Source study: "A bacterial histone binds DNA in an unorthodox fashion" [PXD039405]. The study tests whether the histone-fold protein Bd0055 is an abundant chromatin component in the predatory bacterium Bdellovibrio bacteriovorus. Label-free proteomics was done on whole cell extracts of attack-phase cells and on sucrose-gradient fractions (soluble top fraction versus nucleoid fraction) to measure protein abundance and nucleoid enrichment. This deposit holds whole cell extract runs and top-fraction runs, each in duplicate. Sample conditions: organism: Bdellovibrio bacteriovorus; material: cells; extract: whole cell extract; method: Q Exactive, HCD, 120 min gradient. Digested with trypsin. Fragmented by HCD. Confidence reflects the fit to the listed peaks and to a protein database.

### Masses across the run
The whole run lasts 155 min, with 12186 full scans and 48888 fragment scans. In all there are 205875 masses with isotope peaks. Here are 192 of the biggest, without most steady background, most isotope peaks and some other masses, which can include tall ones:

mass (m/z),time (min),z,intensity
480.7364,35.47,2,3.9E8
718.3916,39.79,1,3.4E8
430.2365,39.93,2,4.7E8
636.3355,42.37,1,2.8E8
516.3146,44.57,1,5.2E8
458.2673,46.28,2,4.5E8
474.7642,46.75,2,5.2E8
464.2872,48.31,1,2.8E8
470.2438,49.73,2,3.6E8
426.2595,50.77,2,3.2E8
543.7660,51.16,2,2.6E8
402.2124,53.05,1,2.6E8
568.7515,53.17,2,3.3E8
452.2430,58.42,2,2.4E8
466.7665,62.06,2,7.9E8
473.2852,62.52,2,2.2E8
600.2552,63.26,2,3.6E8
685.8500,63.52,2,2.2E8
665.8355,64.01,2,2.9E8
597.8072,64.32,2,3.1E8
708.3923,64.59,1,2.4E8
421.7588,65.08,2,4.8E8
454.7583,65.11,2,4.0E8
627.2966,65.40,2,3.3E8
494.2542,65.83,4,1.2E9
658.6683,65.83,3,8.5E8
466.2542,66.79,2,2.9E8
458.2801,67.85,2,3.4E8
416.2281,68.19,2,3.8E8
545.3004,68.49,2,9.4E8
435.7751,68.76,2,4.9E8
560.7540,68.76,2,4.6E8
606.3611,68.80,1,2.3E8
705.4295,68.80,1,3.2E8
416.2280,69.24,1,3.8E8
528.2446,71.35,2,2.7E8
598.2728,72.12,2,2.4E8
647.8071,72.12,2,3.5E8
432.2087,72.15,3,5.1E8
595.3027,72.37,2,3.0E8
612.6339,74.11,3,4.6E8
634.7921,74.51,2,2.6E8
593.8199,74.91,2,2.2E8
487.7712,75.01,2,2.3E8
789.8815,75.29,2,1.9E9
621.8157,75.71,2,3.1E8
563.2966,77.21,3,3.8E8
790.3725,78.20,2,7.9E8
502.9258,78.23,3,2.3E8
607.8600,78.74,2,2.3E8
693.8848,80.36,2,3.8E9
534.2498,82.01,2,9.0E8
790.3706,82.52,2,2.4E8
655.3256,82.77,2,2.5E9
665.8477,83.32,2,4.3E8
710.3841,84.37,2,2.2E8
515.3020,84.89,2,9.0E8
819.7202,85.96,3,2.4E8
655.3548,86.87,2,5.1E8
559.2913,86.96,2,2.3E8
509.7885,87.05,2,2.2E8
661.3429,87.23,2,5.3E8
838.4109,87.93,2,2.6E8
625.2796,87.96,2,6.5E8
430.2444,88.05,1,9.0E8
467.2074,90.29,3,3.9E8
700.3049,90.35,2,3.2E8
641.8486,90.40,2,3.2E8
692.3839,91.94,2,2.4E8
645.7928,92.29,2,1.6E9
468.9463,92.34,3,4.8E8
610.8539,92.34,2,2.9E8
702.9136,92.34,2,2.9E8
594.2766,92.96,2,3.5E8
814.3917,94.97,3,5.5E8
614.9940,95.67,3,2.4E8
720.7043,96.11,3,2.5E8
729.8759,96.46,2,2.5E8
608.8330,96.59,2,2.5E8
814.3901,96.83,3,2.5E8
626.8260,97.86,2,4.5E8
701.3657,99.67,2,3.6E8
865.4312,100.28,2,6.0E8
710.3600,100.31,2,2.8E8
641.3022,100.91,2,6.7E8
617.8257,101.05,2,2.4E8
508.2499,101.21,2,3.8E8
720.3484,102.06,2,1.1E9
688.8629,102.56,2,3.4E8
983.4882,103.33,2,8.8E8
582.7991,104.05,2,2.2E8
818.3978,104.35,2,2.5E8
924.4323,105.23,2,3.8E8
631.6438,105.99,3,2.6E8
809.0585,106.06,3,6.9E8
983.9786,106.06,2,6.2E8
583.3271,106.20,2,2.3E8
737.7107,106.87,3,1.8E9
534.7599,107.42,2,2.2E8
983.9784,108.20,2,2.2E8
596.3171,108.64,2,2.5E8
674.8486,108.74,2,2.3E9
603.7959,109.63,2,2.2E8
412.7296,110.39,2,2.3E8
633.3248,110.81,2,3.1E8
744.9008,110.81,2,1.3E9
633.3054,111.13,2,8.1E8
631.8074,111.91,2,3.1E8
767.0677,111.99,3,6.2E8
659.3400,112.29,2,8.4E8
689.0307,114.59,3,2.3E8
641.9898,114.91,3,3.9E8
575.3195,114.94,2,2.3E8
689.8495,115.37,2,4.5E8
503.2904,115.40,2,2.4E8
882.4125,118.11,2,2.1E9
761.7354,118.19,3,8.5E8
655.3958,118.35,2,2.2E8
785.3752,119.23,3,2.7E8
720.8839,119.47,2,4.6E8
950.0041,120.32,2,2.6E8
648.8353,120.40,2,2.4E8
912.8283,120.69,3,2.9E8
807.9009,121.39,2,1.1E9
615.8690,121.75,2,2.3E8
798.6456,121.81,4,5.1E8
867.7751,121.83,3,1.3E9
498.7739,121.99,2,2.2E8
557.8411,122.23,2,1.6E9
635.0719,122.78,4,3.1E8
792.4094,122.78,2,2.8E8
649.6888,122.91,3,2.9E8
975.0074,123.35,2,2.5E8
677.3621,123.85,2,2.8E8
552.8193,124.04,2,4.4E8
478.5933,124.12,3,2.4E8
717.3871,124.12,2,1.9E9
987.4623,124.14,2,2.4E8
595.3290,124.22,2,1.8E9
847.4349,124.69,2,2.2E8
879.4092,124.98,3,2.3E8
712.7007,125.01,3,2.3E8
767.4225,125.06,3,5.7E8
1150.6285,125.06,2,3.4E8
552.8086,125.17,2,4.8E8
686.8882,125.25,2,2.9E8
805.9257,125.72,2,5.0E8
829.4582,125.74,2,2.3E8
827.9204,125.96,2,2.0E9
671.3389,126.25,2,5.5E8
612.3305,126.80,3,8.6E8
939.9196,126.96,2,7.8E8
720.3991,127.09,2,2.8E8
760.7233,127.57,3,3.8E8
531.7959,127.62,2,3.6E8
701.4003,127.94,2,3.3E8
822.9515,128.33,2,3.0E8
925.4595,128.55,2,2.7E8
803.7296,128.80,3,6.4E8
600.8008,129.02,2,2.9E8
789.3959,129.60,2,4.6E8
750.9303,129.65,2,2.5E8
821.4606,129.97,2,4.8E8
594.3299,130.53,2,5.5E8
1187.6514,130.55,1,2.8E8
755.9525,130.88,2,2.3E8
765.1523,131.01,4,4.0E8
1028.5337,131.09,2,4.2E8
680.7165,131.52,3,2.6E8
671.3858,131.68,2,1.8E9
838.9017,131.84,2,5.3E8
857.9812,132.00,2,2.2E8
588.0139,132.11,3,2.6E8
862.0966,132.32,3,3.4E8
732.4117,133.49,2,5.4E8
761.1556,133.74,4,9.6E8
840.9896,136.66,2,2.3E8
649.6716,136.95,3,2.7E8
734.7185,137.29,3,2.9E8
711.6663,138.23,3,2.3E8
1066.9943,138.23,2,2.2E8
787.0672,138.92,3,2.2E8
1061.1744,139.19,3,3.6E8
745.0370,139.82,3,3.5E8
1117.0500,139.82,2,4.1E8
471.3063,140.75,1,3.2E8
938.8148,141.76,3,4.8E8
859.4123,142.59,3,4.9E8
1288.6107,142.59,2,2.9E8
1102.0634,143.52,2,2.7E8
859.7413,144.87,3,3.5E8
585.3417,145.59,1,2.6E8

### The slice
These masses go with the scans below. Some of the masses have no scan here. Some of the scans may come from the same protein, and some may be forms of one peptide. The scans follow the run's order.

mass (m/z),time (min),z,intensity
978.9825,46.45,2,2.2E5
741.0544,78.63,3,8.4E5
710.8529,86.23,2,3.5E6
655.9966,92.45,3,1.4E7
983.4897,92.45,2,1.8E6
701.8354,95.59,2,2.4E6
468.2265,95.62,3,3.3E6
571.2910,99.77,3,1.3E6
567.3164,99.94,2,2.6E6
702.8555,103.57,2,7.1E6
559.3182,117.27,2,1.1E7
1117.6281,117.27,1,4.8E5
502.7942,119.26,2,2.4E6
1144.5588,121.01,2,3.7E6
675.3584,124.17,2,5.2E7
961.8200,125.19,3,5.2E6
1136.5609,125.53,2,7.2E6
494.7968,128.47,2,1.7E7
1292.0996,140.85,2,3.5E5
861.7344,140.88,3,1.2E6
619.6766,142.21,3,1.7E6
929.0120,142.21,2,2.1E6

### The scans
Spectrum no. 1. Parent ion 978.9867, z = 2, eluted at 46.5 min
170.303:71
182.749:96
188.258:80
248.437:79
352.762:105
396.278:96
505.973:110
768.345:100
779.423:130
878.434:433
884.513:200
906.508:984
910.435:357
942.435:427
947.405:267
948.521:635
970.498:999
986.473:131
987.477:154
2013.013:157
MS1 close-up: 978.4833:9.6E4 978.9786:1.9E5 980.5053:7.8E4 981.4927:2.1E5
Best hit: not identified

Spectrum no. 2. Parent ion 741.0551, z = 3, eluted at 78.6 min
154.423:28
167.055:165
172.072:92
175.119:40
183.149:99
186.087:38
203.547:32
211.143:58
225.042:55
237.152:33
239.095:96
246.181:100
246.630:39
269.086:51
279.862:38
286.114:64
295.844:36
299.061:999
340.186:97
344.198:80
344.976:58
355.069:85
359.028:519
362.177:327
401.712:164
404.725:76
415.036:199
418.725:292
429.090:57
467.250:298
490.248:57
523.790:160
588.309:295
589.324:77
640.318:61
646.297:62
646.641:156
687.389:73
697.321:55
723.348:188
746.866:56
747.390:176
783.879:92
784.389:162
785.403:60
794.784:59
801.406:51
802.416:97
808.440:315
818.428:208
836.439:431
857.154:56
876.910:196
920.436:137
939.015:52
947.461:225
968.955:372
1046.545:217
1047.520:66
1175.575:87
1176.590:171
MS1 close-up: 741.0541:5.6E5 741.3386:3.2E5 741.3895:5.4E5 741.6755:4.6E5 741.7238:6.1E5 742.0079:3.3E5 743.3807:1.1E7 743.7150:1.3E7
Best hit: VREHSNLPIEVEAGTVEDVK [0.99]
Interpreted peaks:
mz,ion
246.18,y2
340.19,PIE internal
362.18,b6++
418.73,b7++
467.25,b8++
490.25,y4
523.79,b9++
588.31,b10++
589.32,y5
723.35,b6
747.39,y7
801.41,y8-NH3
808.44,a7
818.43,y8
836.44,b7
947.46,y9
1046.55,y10
1175.58,y11

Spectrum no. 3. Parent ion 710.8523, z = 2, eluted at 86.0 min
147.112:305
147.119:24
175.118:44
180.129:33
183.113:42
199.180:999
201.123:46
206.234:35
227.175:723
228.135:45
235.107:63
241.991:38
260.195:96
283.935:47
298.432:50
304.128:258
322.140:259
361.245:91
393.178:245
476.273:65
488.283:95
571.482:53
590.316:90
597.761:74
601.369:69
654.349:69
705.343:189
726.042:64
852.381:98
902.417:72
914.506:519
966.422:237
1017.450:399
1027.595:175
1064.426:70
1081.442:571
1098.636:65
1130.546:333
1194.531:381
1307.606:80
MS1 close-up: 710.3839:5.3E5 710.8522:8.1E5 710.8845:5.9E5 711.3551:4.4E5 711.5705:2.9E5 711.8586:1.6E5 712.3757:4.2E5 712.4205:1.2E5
Best hit: ILLDNM(+15.99)DNDTLK [0.99]
Interpreted peaks:
mz,ion
147.11,y1
199.18,a2
227.18,b2
260.20,y2
361.25,y3
476.27,y4
590.32,y5
597.76,y10++
705.34,y6
852.38,y7
902.42,y8-CH4SO
966.42,y8
1017.45,y9-CH4SO
1064.43,y9-NH3
1081.44,y9
1194.53,y10
1307.61,y11
Probably mixed in: ASYAIGQQIGGNLK (2+, m/z 710.38): b3 322.14, b4 393.18, y5 488.28, y6 601.37, y9 914.51, y10 1027.60

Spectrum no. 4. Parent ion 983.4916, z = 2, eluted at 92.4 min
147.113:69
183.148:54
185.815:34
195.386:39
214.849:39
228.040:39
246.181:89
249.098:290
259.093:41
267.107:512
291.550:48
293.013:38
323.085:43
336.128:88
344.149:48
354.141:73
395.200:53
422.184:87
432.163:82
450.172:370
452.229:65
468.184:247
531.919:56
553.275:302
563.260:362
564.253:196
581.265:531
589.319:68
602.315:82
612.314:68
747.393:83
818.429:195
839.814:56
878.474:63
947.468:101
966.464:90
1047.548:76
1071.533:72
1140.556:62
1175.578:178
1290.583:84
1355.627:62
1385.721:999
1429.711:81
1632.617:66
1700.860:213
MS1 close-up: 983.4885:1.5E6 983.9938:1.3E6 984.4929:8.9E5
Relative to scan 2, this peptide measures about 255.17 Da lighter. Recurring here: scan 2's y2, y5, y7, y8, y9 and y11. Moved by the same mass: scan 2's b6 to 468.18 (b4 here), b7 to 581.27 (b5 here).
Best hit: EHSNLPIEVEAGTVEDVK [0.99]
Interpreted peaks:
mz,ion
147.11,y1
246.18,y2
249.10,b2-H2O
267.11,b2
336.13,b3-H2O
354.14,b3
450.17,b4-H2O
452.23,HSNL internal
468.18,b4
553.28,a5
563.26,b5-H2O
581.27,b5
589.32,y5
747.39,y7
818.43,y8
947.47,y9
1175.58,y11
1385.72,y13

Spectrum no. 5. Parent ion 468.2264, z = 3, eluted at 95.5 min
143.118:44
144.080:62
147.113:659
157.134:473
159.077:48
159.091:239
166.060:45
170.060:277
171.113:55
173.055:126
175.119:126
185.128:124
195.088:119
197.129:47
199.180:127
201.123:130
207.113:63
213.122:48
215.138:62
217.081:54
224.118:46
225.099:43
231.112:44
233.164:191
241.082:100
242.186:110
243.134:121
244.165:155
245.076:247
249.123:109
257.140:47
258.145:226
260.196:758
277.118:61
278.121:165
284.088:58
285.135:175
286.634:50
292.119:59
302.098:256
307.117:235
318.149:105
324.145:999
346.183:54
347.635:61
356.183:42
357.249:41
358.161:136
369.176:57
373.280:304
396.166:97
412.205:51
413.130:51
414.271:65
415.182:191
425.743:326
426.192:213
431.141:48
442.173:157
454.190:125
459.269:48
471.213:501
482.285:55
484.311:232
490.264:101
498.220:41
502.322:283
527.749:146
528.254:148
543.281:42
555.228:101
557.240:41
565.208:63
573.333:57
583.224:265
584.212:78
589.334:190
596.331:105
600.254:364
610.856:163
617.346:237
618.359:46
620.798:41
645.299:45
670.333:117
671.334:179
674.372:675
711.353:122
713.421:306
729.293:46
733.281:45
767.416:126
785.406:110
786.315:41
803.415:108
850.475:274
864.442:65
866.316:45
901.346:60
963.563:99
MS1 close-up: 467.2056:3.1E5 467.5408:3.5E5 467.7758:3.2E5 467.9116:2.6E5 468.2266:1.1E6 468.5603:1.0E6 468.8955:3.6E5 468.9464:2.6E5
Best hit: WHFEEGDEILK [0.99]
Interpreted peaks:
mz,ion
147.11,y1
159.09,imm W
242.19,y2-H2O
260.20,y2
284.09,EGD-H2O internal
302.10,EGD internal
324.15,b2
358.16,DEI internal
373.28,y3
415.18,GDEI internal
431.14,EEGD internal
442.17,b7-H2O++
471.21,b3
484.31,y4-H2O
502.32,y4
600.25,b4
617.35,y5
674.37,y6
729.29,b5
785.41,y7-H2O
786.32,b6
803.42,y7
901.35,b7
Probably mixed in: AISAVIHGLEGPIK (3+, m/z 468.94): b2 185.13, y3 357.25, y4 414.27, y7 713.42, y8 850.48, y9 963.56

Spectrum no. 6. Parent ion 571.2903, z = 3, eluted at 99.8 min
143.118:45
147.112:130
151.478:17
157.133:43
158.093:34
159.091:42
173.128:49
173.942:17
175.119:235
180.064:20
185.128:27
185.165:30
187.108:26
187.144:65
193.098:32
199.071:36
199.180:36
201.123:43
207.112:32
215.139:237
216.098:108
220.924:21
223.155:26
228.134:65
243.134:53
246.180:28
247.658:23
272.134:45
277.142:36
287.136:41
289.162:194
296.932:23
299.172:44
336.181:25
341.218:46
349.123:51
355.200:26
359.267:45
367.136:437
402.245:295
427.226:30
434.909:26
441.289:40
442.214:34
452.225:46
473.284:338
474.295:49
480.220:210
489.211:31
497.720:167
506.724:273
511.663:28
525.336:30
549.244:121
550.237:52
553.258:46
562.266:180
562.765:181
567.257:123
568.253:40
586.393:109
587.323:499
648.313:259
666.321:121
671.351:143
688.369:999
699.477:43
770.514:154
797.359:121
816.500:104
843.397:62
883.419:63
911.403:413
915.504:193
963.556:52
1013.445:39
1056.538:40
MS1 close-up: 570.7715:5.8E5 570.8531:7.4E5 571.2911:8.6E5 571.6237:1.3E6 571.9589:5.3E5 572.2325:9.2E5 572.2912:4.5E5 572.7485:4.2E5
Best hit: DNHISVMGGITNAINR [0.99]
Interpreted peaks:
mz,ion
157.13,AI-CO internal
158.09,y1-NH3
173.13,IS-CO internal
175.12,y1
185.13,AI internal
187.11,SV internal
187.14,IT-CO internal
201.12,IS internal
215.14,IT internal
216.10,TN internal
228.13,IN internal
272.13,y2-NH3
287.14,TNA internal
289.16,y2
299.17,NAI internal
336.18,y6-NH3++
349.12,b3-H2O
367.14,b3
402.25,y3
452.23,a4
473.28,y4
480.22,b4
549.24,b5-H2O
567.26,b5
587.32,y5
648.31,b6-H2O
666.32,b6
671.35,y6-NH3
688.37,y6
797.36,b7
911.40,b9
915.50,y9

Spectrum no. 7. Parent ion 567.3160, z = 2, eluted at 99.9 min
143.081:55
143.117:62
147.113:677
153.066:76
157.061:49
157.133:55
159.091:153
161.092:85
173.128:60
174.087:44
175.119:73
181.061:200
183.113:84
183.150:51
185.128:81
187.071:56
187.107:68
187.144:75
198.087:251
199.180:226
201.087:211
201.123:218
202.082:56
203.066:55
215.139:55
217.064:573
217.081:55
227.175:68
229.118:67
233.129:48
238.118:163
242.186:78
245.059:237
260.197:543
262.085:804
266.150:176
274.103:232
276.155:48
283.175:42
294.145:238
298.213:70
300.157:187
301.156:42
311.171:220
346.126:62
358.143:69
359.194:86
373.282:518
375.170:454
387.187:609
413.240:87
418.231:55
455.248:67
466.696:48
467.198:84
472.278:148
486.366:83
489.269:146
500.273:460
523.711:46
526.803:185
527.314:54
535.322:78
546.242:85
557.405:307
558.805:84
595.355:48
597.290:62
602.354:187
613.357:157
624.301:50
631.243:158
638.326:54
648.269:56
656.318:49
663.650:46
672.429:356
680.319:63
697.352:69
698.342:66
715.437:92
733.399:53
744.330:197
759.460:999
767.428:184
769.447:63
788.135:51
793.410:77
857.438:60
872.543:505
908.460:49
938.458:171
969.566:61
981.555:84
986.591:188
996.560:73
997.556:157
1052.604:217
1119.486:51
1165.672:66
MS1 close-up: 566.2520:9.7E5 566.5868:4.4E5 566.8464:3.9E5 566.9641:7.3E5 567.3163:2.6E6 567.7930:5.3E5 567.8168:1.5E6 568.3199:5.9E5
Best hit: M(+15.99)NLSDAILIK [0.99]
Interpreted peaks:
mz,ion
147.11,y1
157.13,AI-CO internal
173.13,LS-CO internal
183.11,LS-H2O internal
185.13,AI internal
187.07,DA internal
198.09,b2-CH4SO
199.18,IL-CO internal
201.12,LS internal
203.07,SD internal
227.18,IL internal
242.19,y2-H2O
245.06,b2-NH3
260.20,y2
262.09,b2
274.10,SDA internal
298.21,AIL internal
300.16,DAI internal
311.17,b3-CH4SO
358.14,b3-NH3
373.28,y3
375.17,b3
387.19,LSDA internal
413.24,DAIL internal
486.37,y4
557.41,y5
558.81,p-NH3++
631.24,b6-NH3
648.27,b6
672.43,y6
697.35,b7-CH4SO
744.33,b7-NH3
759.46,y7
872.54,y8
969.57,y9-NH3
986.59,y9

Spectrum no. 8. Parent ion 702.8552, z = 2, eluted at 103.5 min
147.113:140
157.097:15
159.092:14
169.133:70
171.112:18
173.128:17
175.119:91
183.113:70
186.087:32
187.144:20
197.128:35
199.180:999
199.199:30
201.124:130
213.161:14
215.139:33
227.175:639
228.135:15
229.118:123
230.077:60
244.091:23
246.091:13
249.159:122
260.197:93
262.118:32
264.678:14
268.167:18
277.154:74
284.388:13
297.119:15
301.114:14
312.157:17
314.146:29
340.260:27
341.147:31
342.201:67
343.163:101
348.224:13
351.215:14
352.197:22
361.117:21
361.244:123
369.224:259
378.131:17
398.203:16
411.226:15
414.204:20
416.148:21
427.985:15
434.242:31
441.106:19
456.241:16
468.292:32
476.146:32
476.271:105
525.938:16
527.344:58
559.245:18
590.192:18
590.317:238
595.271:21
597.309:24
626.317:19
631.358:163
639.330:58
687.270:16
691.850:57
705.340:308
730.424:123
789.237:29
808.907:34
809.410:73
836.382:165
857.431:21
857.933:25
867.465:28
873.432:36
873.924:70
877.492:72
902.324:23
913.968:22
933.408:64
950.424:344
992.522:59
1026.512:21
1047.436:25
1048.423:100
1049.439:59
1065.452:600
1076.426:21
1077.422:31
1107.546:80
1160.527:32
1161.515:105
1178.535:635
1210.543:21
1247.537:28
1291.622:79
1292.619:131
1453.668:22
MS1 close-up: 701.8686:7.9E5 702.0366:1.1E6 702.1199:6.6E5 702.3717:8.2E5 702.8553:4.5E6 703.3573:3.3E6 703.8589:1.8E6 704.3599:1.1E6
Compared with scan 3, this peptide measures about 15.99 Da lighter. The peaks in common include scan 3's b2, y1, y2, y3, y4, y5 and y6. Moved by the same mass: that scan's y7 to 836.38, y8 to 950.42, y9 to 1065.45, y10 to 1178.54, y11 to 1291.62.
Best hit: ILLDNMDNDTLK [0.99]
Interpreted peaks:
mz,ion
147.11,y1
187.14,TL-CO internal
197.13,TL-H2O internal
199.18,a2
201.12,LD-CO internal
215.14,TL internal
227.18,b2
229.12,LD internal
230.08,DN internal
246.09,NM internal
260.20,y2
340.26,b3
342.20,LLD internal
343.16,LDN internal
361.12,DNM internal
361.24,y3
476.15,DNMD internal
476.27,y4
590.32,y5
705.34,y6
836.38,y7
950.42,y8
1047.44,y9-H2O
1048.42,y9-NH3
1065.45,y9
1160.53,y10-H2O
1161.52,y10-NH3
1178.54,y10
1291.62,y11

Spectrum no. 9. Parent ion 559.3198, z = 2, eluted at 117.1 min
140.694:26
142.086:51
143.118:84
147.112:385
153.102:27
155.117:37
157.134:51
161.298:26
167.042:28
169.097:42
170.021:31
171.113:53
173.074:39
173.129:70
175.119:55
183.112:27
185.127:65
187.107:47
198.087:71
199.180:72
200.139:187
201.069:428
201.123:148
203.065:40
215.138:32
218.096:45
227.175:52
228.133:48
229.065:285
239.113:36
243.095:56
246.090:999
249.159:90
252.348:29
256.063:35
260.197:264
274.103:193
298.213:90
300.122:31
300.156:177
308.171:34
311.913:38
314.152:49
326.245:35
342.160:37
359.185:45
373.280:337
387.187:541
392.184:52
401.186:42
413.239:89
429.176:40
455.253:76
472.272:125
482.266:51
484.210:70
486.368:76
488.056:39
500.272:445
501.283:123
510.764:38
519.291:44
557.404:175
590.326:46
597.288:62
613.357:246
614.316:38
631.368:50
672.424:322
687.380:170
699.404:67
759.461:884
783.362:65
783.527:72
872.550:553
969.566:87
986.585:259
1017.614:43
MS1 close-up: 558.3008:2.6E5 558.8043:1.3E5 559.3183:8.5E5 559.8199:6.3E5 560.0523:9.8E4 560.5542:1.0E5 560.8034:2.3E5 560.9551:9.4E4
Compared with scan 7, this peptide measures about 15.99 Da lighter. Recurring here: scan 7's y2, y3, y4, y5, y6, y7, y8 and y9. Moved by the same mass: that scan's b2 to 246.09.
Best hit: MNLSDAILIK [0.99]
Interpreted peaks:
mz,ion
147.11,y1
157.13,AI-CO internal
173.13,LS-CO internal
183.11,LS-H2O internal
185.13,AI internal
199.18,IL-CO internal
200.14,NL-CO internal
201.12,LS internal
203.07,SD internal
218.10,a2
227.18,IL internal
228.13,NL internal
229.07,b2-NH3
246.09,b2
260.20,y2
274.10,SDA internal
298.21,AIL internal
300.16,DAI internal
373.28,y3
387.19,LSDA internal
413.24,DAIL internal
429.18,b4-NH3
486.37,y4
557.40,y5
672.42,y6
759.46,y7
872.55,y8
969.57,y9-NH3
986.59,y9

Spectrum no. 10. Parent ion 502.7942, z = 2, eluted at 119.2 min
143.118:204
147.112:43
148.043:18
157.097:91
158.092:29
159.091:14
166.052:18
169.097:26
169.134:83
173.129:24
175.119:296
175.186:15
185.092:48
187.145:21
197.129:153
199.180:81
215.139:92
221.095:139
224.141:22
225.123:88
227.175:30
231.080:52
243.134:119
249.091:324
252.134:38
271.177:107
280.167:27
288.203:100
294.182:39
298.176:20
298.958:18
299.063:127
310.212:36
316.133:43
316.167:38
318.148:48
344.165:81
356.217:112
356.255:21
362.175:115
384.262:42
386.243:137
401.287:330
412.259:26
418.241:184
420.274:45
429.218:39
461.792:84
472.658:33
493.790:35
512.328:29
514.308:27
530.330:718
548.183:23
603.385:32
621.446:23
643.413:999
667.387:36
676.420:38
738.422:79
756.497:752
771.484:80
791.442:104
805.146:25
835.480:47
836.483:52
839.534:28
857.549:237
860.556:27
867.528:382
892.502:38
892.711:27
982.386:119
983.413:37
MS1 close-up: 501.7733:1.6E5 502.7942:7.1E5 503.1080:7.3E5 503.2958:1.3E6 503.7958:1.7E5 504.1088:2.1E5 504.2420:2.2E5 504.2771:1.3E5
Best hit: M(+15.99)TLLELIR [0.99]
Interpreted peaks:
mz,ion
158.09,y1-NH3
175.12,y1
185.09,b2-CH4SO
187.15,TL-CO internal
197.13,TL-H2O internal
199.18,LL-CO internal
215.14,TL internal
221.10,a2
225.12,LE-H2O internal
227.18,LL internal
231.08,b2-H2O
243.13,LE internal
249.09,b2
271.18,y2-NH3
288.20,y2
298.18,b3-CH4SO
344.17,b3-H2O
356.22,LLE internal
362.18,b3
384.26,y3-NH3
401.29,y3
420.27,y7-H2O++
493.79,p-H2O++
530.33,y4
643.41,y5
756.50,y6
839.53,y7-H2O
857.55,y7

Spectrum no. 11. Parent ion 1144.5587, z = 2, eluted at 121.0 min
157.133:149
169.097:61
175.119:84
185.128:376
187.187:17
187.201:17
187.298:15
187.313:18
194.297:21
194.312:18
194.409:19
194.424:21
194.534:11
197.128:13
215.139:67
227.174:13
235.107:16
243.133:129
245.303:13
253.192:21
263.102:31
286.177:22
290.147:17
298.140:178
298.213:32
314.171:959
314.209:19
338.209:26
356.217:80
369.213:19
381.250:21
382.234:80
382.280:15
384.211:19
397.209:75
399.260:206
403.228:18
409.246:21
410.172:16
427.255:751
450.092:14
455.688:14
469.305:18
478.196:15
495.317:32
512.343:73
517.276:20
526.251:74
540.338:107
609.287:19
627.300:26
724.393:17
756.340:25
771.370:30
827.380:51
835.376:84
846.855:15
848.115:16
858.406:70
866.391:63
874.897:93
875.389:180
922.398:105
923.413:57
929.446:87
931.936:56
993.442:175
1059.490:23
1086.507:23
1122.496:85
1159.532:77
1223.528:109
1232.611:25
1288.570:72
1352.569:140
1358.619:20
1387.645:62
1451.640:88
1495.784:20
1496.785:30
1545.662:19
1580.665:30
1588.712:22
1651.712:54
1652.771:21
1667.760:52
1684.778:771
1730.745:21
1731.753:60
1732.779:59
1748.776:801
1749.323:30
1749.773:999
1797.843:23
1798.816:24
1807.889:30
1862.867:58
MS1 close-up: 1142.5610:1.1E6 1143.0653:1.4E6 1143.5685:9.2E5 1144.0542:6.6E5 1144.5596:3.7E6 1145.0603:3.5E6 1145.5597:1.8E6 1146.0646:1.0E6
Best hit: ALEIIPAEVETEASGNM(+15.99)NLDR [0.99]
Interpreted peaks:
mz,ion
157.13,a2
169.10,PA internal
175.12,y1
185.13,b2
215.14,LE-CO internal
227.17,II internal
243.13,LE internal
286.18,a3
290.15,y2
298.14,PAE internal
314.17,b3
338.21,LEI-H2O internal
356.22,LEI internal
397.21,PAEV internal
399.26,a4
403.23,y3
409.25,b4-H2O
427.26,b4
469.31,LEII internal
512.34,a5
517.28,y4
526.25,PAEVE internal
540.34,b5
627.30,PAEVET internal
771.37,y7-CH4SO
835.38,y7
858.41,y8-CH4SO
866.39,y16-NH3++
874.90,y16++
922.40,y8
929.45,y9-CH4SO
993.44,y9
1122.50,y10
1159.53,y11-CH4SO
1223.53,y11
1288.57,y12-CH4SO
1352.57,y12
1387.65,y13-CH4SO
1451.64,y13
1580.67,y14
1651.71,y15
1684.78,y16-CH4SO
1730.75,y16-H2O
1731.75,y16-NH3
1748.78,y16
1749.77,y16 13C

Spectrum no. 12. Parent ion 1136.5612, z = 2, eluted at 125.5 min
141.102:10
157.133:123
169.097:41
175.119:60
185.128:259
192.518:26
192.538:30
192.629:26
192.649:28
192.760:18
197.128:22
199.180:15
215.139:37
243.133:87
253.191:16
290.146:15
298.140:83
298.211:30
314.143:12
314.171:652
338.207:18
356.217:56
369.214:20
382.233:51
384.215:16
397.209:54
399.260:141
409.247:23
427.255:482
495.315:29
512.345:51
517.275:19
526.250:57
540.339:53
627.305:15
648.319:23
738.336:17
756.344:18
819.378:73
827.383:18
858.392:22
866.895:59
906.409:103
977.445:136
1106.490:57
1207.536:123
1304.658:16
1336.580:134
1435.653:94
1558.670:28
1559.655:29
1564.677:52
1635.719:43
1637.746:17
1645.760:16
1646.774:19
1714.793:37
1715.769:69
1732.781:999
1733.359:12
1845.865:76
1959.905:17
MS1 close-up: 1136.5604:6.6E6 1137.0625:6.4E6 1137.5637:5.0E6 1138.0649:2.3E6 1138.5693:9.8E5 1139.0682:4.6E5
Relative to scan 11, the neutral mass is about 15.99 Da lighter. The peaks in common include that scan's b2, b3, b4, b5, y1, y2 and y4. Moved by the same mass: scan 11's y7 to 819.38, y8 to 906.41, y9 to 977.45, y10 to 1106.49, y11 to 1207.54.
Best hit: ALEIIPAEVETEASGNMNLDR [0.99]
Interpreted peaks:
mz,ion
141.10,PA-CO internal
157.13,a2
169.10,PA internal
175.12,y1
185.13,b2
215.14,LE-CO internal
243.13,LE internal
290.15,y2
298.14,PAE internal
314.17,b3
338.21,LEI-H2O internal
356.22,LEI internal
397.21,PAEV internal
399.26,a4
409.25,b4-H2O
427.26,b4
512.35,a5
517.28,y4
526.25,PAEVE internal
540.34,b5
648.32,y5
819.38,y7
866.90,y16++
906.41,y8
977.45,y9
1106.49,y10
1207.54,y11
1336.58,y12
1435.65,y13
1564.68,y14
1635.72,y15
1715.77,y16-NH3
1732.78,y16
1845.87,y17

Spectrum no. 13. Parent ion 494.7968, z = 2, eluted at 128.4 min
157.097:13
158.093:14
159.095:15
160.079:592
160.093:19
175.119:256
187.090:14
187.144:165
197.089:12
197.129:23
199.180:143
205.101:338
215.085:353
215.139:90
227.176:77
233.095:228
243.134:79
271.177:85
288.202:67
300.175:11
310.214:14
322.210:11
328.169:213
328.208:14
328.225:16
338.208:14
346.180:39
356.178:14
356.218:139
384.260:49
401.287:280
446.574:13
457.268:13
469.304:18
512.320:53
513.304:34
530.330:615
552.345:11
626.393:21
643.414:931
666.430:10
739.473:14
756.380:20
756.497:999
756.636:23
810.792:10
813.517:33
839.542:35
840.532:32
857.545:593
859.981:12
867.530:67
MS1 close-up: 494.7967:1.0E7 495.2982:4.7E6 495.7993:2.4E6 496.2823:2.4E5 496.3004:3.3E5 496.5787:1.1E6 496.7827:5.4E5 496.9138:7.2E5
Compared with scan 10, the neutral mass is about 15.99 Da lighter. The peaks in common include scan 10's y1, y2, y3, y4, y5, y6 and y7. Shifted by that mass: that scan's b2 to 233.10, b3 to 346.18.
Best hit: MTLLELIR [0.99]
Interpreted peaks:
mz,ion
158.09,y1-NH3
175.12,y1
187.14,TL-CO internal
197.13,TL-H2O internal
199.18,LL-CO internal
205.10,a2
215.09,b2-H2O
215.14,TL internal
227.18,LL internal
233.10,b2
243.13,LE internal
271.18,y2-NH3
288.20,y2
310.21,TLL-H2O internal
322.21,y5++
328.17,b3-H2O
328.23,TLL internal
338.21,LLE-H2O internal
346.18,b3
356.22,LLE internal
384.26,y3-NH3
401.29,y3
457.27,TLLE internal
469.30,LLEL internal
512.32,y4-H2O
513.30,y4-NH3
530.33,y4
626.39,y5-NH3
643.41,y5
739.47,y6-NH3
756.50,y6
839.54,y7-H2O
857.55,y7

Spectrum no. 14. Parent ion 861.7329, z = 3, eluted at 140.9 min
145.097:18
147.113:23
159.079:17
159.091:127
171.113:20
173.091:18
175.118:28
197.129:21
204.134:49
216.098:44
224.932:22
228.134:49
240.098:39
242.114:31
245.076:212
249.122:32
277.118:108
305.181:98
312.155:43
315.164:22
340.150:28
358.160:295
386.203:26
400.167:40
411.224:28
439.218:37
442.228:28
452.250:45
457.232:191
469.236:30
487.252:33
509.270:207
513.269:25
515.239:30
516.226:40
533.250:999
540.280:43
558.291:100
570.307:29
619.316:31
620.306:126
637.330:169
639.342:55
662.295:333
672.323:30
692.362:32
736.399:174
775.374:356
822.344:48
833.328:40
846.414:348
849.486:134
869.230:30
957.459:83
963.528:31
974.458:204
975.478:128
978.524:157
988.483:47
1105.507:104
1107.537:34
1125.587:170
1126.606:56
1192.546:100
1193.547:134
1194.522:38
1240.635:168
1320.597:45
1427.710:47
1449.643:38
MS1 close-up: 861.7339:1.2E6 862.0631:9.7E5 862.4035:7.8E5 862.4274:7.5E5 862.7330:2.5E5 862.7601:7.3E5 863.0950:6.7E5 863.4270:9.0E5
Best hit: EDIVLSGAMAFEQSMQALEPTC(+57.02)R [0.99]
Interpreted peaks:
mz,ion
175.12,y1
216.10,QS internal
245.08,b2
249.12,FE-CO internal
277.12,FE internal
340.15,b3-H2O
358.16,b3
411.22,ALEP internal
439.22,b4-H2O
442.23,QALE internal
457.23,b4
515.24,y4-H2O
516.23,y4-NH3
533.25,y4
570.31,b5
639.34,b6-H2O
662.30,y5
775.37,y6
846.41,y7
957.46,y8-NH3
974.46,y8
1105.51,y9
1192.55,y10
1193.55,y10 13C
1320.60,y11
1449.64,y12

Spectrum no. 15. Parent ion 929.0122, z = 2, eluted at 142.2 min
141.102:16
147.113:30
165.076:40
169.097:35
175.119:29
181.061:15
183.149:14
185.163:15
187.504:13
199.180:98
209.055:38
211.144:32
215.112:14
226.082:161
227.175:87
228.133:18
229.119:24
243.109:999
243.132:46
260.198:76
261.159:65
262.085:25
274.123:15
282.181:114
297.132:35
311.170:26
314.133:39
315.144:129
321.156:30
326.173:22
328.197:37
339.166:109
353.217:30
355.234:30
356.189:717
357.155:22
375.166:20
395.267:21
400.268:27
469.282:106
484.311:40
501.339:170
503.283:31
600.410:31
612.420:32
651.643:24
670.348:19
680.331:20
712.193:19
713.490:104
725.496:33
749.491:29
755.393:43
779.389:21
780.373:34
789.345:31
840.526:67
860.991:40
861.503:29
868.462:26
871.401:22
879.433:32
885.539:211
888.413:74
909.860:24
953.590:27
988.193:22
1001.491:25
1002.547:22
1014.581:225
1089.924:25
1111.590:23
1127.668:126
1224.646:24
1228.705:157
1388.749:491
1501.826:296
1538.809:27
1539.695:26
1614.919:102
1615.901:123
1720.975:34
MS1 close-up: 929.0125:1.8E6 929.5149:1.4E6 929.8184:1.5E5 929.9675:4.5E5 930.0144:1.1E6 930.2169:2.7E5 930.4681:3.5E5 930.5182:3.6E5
Best hit: NQIIC(+57.02)TIEGDLVQILK [0.99]
Interpreted peaks:
mz,ion
147.11,y1
199.18,II-CO internal
215.11,a2
226.08,b2-NH3
227.18,II internal
228.13,VQ internal
229.12,DL internal
243.11,b2
243.13,IE internal
260.20,y2
262.09,C(+57.02)T internal
274.12,IC(+57.02) internal
328.20,a3
339.17,b3-NH3
355.23,QII internal
356.19,b3
375.17,IC(+57.02)T internal
469.28,b4
484.31,y4-NH3
501.34,y4
600.41,y5
713.49,y6
885.54,y8
1014.58,y9
1127.67,y10
1228.71,y11
1388.75,y12
1501.83,y13
1614.92,y14

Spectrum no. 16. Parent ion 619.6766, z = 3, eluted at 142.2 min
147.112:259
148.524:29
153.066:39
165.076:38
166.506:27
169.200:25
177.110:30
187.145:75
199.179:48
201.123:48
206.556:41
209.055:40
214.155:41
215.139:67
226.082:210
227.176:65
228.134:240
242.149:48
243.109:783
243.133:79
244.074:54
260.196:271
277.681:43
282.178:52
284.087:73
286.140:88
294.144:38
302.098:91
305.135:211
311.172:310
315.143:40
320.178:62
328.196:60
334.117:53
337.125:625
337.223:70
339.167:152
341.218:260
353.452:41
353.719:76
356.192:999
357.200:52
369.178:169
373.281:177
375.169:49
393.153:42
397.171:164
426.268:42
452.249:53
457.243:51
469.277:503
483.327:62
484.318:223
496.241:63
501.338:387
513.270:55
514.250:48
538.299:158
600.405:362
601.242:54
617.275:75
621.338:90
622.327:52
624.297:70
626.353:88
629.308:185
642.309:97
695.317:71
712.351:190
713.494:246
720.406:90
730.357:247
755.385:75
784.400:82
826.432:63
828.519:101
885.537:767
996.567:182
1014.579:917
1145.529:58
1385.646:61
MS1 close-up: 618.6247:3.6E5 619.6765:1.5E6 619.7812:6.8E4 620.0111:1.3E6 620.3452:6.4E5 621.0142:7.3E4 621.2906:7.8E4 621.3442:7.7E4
The same neutral mass as scan 15, in a different charge state and at about the same time. The peaks in common include scan 15's b4, y1, y2, y4, y5, y6, y8 and y9.
Best hit: NQIIC(+57.02)TIEGDLVQILK [0.99]
Interpreted peaks:
mz,ion
147.11,y1
187.15,y3++
199.18,II-CO internal
214.16,QI-CO internal
215.14,TI internal
226.08,b2-NH3
227.18,II internal
228.13,VQ internal
242.15,QI internal
243.11,b2
243.13,IE internal
260.20,y2
284.09,EGD-H2O internal
286.14,GDL internal
302.10,EGD internal
328.20,a3
339.17,b3-NH3
341.22,LVQ internal
356.19,b3
373.28,y3
375.17,IC(+57.02)T internal
452.25,b4-NH3
469.28,b4
483.33,y4-H2O
484.32,y4-NH3
501.34,y4
600.41,y5
629.31,b5
712.35,b6-H2O
713.49,y6
730.36,b6
828.52,y7
885.54,y8
996.57,y9-H2O
1014.58,y9

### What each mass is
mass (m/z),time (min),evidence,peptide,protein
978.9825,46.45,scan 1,unknown,-
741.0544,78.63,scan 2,VREHSNLPIEVEAGTVEDVK,nadC
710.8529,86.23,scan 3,ILLDNM(+15.99)DNDTLK,nadC
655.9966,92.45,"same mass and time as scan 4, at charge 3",EHSNLPIEVEAGTVEDVK,nadC
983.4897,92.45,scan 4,EHSNLPIEVEAGTVEDVK,nadC
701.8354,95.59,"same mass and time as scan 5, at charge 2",WHFEEGDEILK,nadC
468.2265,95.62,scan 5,WHFEEGDEILK,nadC
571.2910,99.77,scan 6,DNHISVMGGITNAINR,nadC
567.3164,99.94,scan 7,M(+15.99)NLSDAILIK,nadC
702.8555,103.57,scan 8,ILLDNMDNDTLK,nadC
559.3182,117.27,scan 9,MNLSDAILIK,nadC
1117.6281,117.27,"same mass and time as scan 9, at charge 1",MNLSDAILIK,nadC
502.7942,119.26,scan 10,M(+15.99)TLLELIR,nadC
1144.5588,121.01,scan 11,ALEIIPAEVETEASGNM(+15.99)NLDR,nadC
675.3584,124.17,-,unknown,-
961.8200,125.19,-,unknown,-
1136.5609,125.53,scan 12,ALEIIPAEVETEASGNMNLDR,nadC
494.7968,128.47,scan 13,MTLLELIR,nadC
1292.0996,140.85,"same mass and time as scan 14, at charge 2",EDIVLSGAMAFEQSMQALEPTC(+57.02)R,nadC
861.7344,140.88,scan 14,EDIVLSGAMAFEQSMQALEPTC(+57.02)R,nadC
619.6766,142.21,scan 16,NQIIC(+57.02)TIEGDLVQILK,nadC
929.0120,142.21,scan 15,NQIIC(+57.02)TIEGDLVQILK,nadC

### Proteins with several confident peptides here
- Scans 2, 3, 4, 5, 6, 7, 8, 9, 10, 11, 12, 13, 14, 15 and 16: 10 peptides of Probable nicotinate-nucleotide pyrophosphorylase [carboxylating] (nadC, Q6MJL3). These scans cover residues 1-8, 40-62, 65-91, 152-197, 207-218 and 220-240 of its 274 residues.